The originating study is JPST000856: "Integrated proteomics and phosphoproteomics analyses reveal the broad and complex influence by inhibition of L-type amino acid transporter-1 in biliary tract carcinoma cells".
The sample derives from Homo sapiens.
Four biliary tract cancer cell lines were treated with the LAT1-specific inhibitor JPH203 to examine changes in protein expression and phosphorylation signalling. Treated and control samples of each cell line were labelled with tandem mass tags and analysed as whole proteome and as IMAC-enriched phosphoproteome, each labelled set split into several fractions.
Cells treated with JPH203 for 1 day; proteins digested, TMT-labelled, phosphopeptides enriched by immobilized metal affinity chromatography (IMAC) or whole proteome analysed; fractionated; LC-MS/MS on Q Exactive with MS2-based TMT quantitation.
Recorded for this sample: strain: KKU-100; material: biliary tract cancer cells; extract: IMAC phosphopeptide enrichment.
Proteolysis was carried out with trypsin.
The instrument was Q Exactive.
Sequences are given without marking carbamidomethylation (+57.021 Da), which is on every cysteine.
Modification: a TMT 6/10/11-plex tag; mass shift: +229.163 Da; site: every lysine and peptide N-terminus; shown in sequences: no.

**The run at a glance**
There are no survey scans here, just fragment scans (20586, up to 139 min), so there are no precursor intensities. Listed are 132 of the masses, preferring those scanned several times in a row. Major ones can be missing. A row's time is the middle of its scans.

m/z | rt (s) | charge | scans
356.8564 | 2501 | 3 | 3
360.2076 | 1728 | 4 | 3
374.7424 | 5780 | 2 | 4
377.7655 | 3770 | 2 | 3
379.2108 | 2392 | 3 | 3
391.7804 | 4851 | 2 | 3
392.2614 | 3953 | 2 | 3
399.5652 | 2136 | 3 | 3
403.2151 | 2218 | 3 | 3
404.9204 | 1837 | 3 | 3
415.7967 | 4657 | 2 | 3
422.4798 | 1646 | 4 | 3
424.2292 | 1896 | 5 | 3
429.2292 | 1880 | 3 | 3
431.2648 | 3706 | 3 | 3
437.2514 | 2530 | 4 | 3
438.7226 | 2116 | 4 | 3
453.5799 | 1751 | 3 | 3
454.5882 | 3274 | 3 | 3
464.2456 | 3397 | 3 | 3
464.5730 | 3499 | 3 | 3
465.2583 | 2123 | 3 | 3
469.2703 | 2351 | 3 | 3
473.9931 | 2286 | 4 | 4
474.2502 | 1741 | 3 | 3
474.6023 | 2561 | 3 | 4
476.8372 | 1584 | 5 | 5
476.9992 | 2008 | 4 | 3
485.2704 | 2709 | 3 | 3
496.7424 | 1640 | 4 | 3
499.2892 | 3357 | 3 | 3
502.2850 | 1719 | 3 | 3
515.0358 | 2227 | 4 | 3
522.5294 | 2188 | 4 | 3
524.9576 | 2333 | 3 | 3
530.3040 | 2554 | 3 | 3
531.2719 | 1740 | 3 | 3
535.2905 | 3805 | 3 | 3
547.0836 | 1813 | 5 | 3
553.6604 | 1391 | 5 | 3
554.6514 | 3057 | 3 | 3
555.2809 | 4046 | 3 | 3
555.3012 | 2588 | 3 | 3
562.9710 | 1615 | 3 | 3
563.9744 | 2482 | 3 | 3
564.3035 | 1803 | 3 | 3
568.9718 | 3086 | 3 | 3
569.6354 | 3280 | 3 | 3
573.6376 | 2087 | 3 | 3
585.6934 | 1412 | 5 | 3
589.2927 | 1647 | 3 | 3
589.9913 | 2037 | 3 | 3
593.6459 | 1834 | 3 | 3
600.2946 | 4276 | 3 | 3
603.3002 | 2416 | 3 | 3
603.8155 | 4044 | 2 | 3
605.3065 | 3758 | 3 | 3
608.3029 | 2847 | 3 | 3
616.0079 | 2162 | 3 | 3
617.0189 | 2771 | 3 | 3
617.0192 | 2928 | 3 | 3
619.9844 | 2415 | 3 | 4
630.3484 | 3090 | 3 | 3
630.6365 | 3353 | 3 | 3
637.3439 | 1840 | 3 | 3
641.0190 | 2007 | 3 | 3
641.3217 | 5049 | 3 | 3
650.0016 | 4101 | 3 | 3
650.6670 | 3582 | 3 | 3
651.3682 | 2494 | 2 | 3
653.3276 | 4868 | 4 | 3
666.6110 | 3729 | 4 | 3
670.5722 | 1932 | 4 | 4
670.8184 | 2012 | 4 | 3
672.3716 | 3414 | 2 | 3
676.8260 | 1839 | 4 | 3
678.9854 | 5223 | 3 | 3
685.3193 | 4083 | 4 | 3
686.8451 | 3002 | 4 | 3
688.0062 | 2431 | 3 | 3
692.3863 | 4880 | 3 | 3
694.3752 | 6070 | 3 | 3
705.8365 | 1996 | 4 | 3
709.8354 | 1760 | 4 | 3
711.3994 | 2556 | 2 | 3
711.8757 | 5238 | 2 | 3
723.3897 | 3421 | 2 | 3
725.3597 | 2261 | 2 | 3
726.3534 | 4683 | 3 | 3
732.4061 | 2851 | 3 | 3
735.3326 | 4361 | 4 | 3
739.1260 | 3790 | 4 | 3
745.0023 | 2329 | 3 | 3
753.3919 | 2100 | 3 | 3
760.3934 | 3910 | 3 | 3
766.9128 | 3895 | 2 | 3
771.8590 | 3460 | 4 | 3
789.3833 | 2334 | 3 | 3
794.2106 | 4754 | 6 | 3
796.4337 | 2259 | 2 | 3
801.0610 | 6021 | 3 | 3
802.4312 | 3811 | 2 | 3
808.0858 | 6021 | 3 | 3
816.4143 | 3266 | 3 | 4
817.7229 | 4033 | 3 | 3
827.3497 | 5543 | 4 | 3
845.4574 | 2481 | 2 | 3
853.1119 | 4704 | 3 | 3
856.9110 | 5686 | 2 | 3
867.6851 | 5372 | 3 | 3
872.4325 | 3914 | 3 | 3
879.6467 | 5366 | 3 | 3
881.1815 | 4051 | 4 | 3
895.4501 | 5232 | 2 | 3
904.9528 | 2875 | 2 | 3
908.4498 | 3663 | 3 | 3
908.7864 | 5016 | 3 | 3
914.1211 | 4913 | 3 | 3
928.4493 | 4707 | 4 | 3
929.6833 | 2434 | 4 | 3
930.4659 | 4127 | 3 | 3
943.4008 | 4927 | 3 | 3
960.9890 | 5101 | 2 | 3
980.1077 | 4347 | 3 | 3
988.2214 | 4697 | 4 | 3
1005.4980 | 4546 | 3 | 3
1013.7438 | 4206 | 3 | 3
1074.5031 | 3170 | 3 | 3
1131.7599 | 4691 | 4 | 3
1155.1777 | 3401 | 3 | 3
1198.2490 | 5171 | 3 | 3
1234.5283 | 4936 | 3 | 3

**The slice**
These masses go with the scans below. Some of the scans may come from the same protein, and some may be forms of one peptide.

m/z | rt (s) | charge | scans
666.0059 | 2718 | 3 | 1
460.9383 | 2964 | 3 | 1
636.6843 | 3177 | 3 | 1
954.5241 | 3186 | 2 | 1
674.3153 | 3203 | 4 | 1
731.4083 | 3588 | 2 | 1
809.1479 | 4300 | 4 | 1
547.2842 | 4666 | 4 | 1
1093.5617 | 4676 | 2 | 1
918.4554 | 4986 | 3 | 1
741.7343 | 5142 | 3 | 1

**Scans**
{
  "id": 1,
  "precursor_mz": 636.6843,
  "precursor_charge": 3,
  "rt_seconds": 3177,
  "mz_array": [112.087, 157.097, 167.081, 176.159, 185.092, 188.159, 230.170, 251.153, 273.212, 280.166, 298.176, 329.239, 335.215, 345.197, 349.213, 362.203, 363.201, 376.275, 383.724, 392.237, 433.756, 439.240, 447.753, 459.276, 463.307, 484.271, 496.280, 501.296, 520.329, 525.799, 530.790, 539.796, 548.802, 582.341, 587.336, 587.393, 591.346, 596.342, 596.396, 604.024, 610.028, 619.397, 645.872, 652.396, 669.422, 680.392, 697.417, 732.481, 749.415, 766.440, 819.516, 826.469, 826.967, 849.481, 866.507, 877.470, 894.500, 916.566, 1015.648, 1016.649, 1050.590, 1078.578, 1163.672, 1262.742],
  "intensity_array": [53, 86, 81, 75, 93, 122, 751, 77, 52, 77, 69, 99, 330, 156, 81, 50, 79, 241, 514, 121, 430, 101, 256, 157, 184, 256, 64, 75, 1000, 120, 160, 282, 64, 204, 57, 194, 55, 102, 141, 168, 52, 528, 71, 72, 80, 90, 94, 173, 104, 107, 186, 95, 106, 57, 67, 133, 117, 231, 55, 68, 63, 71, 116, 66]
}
Matches: {"DRPVS[+79.9663]QPSLVGSK": "99%"}
From: Serine/threonine-protein kinase WNK1 (WNK1, Q9H4A3)
Matched peaks:
520.33  y3
230.17  intact tag
619.40  y4
383.72  b5-H3PO4^2
539.80  b8-H3PO4^2
484.27  b2-NH3
447.75  b6-H3PO4^2
376.28  y1
916.57  y7
819.52  y6
463.31  y2
732.48  y5
604.02  precursor-H3PO4^3
345.20  b1
894.50  b6-H3PO4
766.44  b5-H3PO4
596.34  b9-H3PO4^2
697.42  b4
185.09  internal-PS
680.39  b4-NH3
157.10  internal-VG
167.08  internal-PS-H2O
349.21  b4^2
669.42  a4
280.17  internal-PSL-H2O
251.15  b2^2
501.30  b2
1078.58  b8-H3PO4
645.87  b10-H3PO4^2
298.18  internal-PSL
496.28  b7-H3PO4^2
112.09  imm R-NH3

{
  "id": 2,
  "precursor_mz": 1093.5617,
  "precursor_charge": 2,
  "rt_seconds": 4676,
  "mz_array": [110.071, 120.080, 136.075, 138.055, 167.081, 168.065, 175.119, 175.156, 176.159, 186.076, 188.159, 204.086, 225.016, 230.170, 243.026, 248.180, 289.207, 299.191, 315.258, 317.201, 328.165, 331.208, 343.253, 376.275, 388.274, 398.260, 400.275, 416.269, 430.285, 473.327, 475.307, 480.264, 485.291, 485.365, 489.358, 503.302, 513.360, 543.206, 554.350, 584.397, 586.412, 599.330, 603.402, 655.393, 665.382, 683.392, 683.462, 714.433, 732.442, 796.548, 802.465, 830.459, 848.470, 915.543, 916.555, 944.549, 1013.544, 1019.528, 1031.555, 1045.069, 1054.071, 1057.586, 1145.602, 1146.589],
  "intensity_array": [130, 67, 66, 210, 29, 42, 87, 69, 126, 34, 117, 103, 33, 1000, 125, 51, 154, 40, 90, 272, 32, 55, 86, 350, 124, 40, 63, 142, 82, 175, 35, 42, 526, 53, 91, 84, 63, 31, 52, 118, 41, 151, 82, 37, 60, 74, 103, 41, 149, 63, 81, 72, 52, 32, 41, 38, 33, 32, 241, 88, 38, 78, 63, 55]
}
Matches: {"SVSPT[+79.9663]FLNPSDENLK": "60%", "SVS[+79.9663]PTFLNPSDENLK": "35%"}
The site of the modification is ambiguous.
From: A-kinase anchor protein 11 (AKAP11, Q9UKA4)
Matched peaks under the best match:
230.17  intact tag
485.29  b3-H2O
376.28  y1
317.20  b1
1031.56  y7
289.21  a1
732.44  y4
416.27  b2
388.27  a2
489.36  y2
503.30  b3
603.40  y3
1057.59  b8-H3PO4
683.39  b5-H3PO4
830.46  b6-H3PO4
120.08  imm F
1145.60  y8
714.43  y4-H2O
398.26  b2-H2O
475.31  a3
1013.54  y7-H2O
543.21  internal-PSDEN

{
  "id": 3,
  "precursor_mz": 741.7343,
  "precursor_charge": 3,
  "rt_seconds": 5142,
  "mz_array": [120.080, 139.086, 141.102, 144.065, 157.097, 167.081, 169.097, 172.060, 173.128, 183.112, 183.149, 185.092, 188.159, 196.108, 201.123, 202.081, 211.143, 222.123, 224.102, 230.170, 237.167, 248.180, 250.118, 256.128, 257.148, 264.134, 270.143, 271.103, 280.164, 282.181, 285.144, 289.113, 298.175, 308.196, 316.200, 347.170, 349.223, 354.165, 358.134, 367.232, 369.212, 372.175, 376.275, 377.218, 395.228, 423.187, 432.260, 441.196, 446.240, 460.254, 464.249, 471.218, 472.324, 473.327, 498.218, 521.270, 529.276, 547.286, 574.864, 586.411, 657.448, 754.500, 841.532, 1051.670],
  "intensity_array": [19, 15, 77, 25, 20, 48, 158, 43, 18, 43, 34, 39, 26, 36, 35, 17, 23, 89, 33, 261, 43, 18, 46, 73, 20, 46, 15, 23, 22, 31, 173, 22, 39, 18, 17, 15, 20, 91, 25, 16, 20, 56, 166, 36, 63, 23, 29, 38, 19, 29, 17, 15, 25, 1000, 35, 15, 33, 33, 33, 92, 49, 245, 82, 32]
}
Matches: unknown

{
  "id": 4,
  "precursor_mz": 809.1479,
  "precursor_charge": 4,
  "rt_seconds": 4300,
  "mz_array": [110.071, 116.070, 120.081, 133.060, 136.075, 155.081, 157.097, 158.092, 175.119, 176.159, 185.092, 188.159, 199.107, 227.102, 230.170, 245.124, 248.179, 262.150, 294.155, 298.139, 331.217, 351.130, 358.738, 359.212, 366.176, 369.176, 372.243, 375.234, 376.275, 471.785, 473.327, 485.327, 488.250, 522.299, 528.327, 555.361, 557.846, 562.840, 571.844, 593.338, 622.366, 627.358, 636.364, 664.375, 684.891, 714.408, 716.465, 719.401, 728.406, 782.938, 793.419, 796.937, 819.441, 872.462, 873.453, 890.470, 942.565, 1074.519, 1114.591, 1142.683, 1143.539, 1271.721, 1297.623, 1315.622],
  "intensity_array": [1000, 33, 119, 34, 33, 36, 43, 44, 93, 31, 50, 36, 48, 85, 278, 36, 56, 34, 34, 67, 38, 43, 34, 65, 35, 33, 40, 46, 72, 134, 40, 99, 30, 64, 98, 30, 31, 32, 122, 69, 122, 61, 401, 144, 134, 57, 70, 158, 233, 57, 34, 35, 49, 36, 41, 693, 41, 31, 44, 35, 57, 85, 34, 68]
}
Matches: {"EKPELSEPSHLN[+0.9840]GPS[+79.9663]SDPEAAFLSR": "65%", "EKPELSEPSHLNGPSS[+79.9663]DPEAAFLSR with an M+1 precursor": "20%", "EKPELSEPSHLNGPS[+79.9663]SDPEAAFLSR with an M+1 precursor": "5%"}
From: Serine/threonine-protein kinase WNK1 (WNK1, Q9H4A3)
Matched peaks under the best match:
110.07  imm H
890.47  y8
636.36  b7^2
230.17  intact tag
728.41  b9^2
719.40  b9-H2O^2
664.38  y6
471.79  b4^2
684.89  b8^2
571.84  b6^2
120.08  imm F
528.33  b5^2
175.12  y1
1271.72  b7
227.10  internal-PE
716.47  b2
593.34  y5
1315.62  y13-H3PO4
298.14  internal-PEA
359.21  b1
522.30  y4
627.36  b7-H2O^2
185.09  internal-PS
199.11  internal-PE-CO
375.23  y3
158.09  y1-NH3
157.10  internal-PS-CO
942.57  b4
331.22  a1
245.12  y2-NH3
872.46  y8-H2O
155.08  internal-GP
366.18  internal-HLN[+0.9840]
1142.68  b6
796.94  b10^2
262.15  y2
793.42  y7
358.74  b2^2
369.18  internal-PEAA
562.84  b6-H2O^2
1074.52  y10-H2O

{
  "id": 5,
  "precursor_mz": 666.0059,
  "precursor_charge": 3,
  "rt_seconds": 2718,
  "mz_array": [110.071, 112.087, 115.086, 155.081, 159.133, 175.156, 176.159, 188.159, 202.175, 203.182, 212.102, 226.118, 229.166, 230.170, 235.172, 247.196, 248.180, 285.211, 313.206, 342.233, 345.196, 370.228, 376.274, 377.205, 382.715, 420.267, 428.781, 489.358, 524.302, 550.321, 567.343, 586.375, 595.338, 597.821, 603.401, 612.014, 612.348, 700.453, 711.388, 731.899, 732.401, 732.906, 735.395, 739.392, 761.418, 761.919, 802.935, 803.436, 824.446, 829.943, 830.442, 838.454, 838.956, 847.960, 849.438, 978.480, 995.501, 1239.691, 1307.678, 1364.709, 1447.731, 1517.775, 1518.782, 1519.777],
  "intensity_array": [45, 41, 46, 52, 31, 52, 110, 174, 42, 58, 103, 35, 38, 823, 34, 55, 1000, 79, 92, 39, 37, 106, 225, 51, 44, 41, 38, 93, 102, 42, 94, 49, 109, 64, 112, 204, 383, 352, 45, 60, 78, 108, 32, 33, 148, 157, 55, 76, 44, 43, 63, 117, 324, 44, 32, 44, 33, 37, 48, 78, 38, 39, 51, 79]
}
Matches: {"M[+15.9949]GPGAAS[+79.9663]GGERPNLK": "99%"}
From: Ras-related protein Rab-1B (RAB1B, Q9H0U4) (or a close relative)
Matched peaks:
230.17  intact tag
700.45  y4
376.27  y1
761.92  y14-H3PO4^2 13C
761.42  y14-H3PO4^2
603.40  y3
595.34  b5-CH4SO
732.91  y13-H3PO4^2
370.23  b2-CH4SO
524.30  b4-CH4SO
489.36  y2
377.21  b1
586.38  y3-NH3
550.32  y8^2
420.27  y5-NH3^2
112.09  imm R-NH3
1447.73  y12-H2O
428.78  y5^2
1239.69  y10-H3PO4

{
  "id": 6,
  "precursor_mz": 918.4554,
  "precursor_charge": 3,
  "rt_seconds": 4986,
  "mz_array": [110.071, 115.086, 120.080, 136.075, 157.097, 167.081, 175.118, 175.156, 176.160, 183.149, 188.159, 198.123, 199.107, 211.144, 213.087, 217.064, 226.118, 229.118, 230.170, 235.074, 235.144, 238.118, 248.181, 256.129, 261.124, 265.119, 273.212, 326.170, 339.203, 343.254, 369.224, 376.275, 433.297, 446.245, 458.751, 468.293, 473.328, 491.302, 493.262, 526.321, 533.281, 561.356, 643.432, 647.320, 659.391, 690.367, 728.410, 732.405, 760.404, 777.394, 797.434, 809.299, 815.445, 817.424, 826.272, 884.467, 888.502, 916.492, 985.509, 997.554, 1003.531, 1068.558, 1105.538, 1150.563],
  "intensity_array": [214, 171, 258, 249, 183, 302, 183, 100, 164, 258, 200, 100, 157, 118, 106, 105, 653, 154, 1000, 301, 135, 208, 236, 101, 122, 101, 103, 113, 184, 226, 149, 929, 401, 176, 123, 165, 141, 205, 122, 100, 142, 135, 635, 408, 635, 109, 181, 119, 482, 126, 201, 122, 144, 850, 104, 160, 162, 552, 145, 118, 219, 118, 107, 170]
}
Matches: {"SESGGLGVSM[+15.9949]VEYVLSSS[+79.9663]PADK": "80%", "SESGGLGVSM[+15.9949]VEYVLSS[+79.9663]SPADK": "5%"}
The site of the modification is ambiguous.
From: Pumilio homolog 2 (PUM2, Q8TB72)
Matched peaks under the best match:
230.17  intact tag
376.28  y1
817.42  b7
659.39  y4
916.49  b8
760.40  b6
647.32  b5
136.08  imm Y
1003.53  b9
491.30  y2
728.41  y5-H3PO4
446.25  b2
1150.56  b10
888.50  a8
985.51  b9-H2O
815.45  y6-H3PO4
533.28  b3
732.41  a6

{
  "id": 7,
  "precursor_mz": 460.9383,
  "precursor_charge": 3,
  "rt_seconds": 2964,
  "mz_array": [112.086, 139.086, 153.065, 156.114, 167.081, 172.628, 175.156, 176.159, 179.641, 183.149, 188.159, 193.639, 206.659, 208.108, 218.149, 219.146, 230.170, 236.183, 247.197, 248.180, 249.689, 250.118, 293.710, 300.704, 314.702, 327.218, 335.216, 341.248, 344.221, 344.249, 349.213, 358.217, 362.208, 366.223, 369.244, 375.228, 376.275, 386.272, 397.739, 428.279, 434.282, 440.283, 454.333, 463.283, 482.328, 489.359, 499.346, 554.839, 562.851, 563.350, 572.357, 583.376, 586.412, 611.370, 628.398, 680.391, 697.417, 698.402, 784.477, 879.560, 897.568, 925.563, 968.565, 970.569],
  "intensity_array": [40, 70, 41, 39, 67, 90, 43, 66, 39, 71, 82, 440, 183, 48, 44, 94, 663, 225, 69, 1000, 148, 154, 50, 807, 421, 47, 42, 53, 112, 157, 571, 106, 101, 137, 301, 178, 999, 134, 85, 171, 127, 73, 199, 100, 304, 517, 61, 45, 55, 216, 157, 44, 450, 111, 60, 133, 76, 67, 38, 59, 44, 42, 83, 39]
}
Matches: {"RIES[+79.9663]PLK": "99%"}
From: mRNA export factor RAE1 (RAE1, P78406)
Matched peaks:
376.28  y1
230.17  intact tag
349.21  b4-H3PO4^2
489.36  y2
586.41  y3
193.64  b1^2
314.70  b3^2
482.33  b2-NH3
428.28  precursor-H3PO4^3
386.27  b1
611.37  b3-NH3
397.74  b5-H3PO4^2
697.42  b4-H3PO4
628.40  b3
293.71  y3^2
897.57  y6-H3PO4
112.09  imm R-NH3
784.48  y5-H3PO4

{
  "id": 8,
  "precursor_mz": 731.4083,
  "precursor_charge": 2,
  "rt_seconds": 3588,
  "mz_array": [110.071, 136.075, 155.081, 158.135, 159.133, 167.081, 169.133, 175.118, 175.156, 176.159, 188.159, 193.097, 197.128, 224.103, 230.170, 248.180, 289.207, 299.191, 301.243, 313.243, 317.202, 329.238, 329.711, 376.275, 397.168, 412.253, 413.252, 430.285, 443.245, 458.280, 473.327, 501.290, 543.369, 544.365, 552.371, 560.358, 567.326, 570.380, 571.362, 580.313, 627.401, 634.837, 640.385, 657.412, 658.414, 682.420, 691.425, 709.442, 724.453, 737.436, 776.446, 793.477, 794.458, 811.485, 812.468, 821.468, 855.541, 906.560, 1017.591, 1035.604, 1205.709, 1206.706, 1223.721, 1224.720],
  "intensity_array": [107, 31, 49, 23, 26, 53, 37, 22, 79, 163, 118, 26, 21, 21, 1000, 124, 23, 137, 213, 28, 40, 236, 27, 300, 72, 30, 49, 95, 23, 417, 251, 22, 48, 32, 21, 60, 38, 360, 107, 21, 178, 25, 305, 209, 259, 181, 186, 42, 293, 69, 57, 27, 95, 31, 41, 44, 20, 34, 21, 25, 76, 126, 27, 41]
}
Matches: {"VELS[+79.9663]PGPPK": "90%"}
Matched peaks:
230.17  intact tag
458.28  b2
570.38  y3
640.39  b4-H3PO4
376.28  y1
724.45  y5
473.33  y2
329.24  b1
301.24  a1
682.42  precursor-H3PO4^2
627.40  y4
571.36  b3
794.46  b6-H3PO4
430.29  a2
737.44  b5-H3PO4
155.08  internal-PG
543.37  a3
906.56  y7-H3PO4
793.48  y6-H3PO4
1035.60  y8-H3PO4
552.37  y3-H2O

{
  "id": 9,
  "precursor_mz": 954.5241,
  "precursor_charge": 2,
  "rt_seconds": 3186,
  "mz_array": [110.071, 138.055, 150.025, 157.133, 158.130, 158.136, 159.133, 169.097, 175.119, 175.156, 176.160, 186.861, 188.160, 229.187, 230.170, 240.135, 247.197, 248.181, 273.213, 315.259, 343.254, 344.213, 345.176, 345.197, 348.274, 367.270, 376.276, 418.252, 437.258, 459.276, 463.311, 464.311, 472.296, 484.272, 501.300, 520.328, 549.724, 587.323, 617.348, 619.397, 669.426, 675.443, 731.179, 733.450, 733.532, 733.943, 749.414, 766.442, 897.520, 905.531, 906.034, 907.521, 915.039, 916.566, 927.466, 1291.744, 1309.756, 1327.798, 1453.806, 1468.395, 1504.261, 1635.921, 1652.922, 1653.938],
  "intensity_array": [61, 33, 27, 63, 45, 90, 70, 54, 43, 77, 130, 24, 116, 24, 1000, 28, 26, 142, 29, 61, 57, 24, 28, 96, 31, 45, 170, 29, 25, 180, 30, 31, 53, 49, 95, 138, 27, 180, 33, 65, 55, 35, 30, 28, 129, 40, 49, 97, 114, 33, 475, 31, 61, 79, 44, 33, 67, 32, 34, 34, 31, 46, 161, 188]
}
Same neutral mass as scan 1, in a different charge state and at about the same time. The peaks in common include scan 1's b1, b2, y1, y2, y3, y4 and y7.
Matches: {"DRPVS[+79.9663]QPSLVGSK": "98%"}
From: Serine/threonine-protein kinase WNK1 (WNK1, Q9H4A3)
Matched peaks:
230.17  intact tag
376.28  y1
520.33  y3
766.44  b5-H3PO4
345.20  b1
501.30  b2
916.57  y7
1309.76  y11-H3PO4
619.40  y4
484.27  b2-NH3
905.53  precursor-H3PO4^2
463.31  y2

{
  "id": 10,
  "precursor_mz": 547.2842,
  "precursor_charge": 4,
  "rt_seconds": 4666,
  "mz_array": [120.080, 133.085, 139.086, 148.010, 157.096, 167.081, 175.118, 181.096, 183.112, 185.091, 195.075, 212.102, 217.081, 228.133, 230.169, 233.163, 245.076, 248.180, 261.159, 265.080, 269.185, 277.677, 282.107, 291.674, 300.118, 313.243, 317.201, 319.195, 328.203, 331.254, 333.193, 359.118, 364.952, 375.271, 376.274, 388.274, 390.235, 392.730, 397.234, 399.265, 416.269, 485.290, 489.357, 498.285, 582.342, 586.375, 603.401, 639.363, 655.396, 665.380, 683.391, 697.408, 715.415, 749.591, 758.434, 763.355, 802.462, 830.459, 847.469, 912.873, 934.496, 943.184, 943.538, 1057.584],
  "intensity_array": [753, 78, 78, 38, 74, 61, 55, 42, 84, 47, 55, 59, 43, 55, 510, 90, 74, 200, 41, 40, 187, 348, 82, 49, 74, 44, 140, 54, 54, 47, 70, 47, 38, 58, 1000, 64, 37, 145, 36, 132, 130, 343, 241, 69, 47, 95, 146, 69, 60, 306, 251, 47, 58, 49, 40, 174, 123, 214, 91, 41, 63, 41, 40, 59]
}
Matches: {"SVS[+79.9663]PTFLNPSDENLK": "99%"}
From: A-kinase anchor protein 11 (AKAP11, Q9UKA4)
Matched peaks:
376.27  y1
120.08  imm F
230.17  intact tag
485.29  b3-H3PO4
683.39  b5-H3PO4
489.36  y2
830.46  b6-H3PO4
763.36  b5-H2O
603.40  y3
317.20  b1
416.27  b2
586.38  y3-NH3
847.47  y5
233.16  internal-FL-CO
282.11  internal-PSD-H2O
157.10  internal-PS-CO
245.08  internal-DE
300.12  internal-PSD
388.27  a2
934.50  y6
167.08  internal-PS-H2O
1057.58  b8-H3PO4
212.10  internal-NP
715.42  y4-NH3
228.13  internal-LN
582.34  b4-H3PO4
359.12  internal-DEN
185.09  internal-PS
217.08  internal-DE-CO
261.16  internal-FL
943.54  b7-H3PO4

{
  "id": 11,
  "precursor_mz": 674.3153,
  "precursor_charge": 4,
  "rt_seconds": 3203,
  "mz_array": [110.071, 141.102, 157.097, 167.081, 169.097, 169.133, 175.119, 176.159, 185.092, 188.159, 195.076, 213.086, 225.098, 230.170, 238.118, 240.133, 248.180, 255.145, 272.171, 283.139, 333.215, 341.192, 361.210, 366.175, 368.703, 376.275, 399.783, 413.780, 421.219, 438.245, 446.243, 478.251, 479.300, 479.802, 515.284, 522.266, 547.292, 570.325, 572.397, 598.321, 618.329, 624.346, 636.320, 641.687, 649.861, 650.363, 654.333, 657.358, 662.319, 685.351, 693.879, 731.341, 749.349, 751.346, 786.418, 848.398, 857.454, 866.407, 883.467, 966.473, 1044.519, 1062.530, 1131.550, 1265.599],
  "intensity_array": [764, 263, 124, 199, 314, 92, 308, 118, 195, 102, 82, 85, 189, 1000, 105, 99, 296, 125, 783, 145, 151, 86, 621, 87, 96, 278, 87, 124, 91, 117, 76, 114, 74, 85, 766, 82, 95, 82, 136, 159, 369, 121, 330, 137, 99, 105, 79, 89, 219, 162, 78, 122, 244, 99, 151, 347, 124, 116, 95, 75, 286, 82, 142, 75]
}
Matches: {"MPGM[+15.9949]SPANPSLHSPVPDASHS[+79.9663]PR": "98%"}
From: Mediator of RNA polymerase II transcription subunit 14 (MED14, O60244)
Matched peaks:
230.17  intact tag
272.17  y2
515.28  b3
110.07  imm H
361.21  b1
848.40  y8-H3PO4
636.32  y6-H3PO4
169.10  internal-PA
175.12  y1
1044.52  y10-H3PO4
141.10  internal-PA-CO
749.35  b5
662.32  b4
167.08  internal-SP-H2O
185.09  internal-SP
225.10  internal-HS
685.35  b5-CH4SO
598.32  b4-CH4SO
333.22  a1
283.14  internal-PAN
1131.55  y11-H3PO4
255.15  y2-NH3
157.10  internal-SP-CO
731.34  b5-H2O
478.25  y4-H3PO4
751.35  y7-H3PO4
421.22  internal-HSPV
341.19  y3-H3PO4
213.09  internal-PD
522.27  internal-PSLHS

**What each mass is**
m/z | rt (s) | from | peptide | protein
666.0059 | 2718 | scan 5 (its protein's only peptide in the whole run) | M[+15.9949]GPGAAS[+79.9663]GGERPNLK | RAB1B (or a close relative) (rests on one peptide)
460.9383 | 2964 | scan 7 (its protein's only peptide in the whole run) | RIES[+79.9663]PLK | RAE1 (rests on one peptide)
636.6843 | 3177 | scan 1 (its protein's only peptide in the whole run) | DRPVS[+79.9663]QPSLVGSK | WNK1 (rests on one peptide)
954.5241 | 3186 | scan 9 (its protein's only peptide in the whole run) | DRPVS[+79.9663]QPSLVGSK | WNK1 (rests on one peptide)
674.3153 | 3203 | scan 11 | MPGM[+15.9949]SPANPSLHSPVPDASHS[+79.9663]PR | MED14
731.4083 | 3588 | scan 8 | VELS[+79.9663]PGPPK | -
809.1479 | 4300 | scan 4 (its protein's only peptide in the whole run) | EKPELSEPSHLN[+0.9840]GPS[+79.9663]SDPEAAFLSR (modification uncertain) | WNK1 (rests on one peptide)
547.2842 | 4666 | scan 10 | SVS[+79.9663]PTFLNPSDENLK | AKAP11
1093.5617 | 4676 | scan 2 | SVSPT[+79.9663]FLNPSDENLK (site uncertain) | AKAP11
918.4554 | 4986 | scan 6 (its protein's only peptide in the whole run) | SESGGLGVSM[+15.9949]VEYVLSSS[+79.9663]PADK (site uncertain) | PUM2 (rests on one peptide)
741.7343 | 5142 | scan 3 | unknown | -

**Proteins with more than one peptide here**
- Scans 1, 4 and 9: 2 peptides of Serine/threonine-protein kinase WNK1 (WNK1, Q9H4A3). These scans cover residues 163-175 and 1997-2021 of its 2382 residues.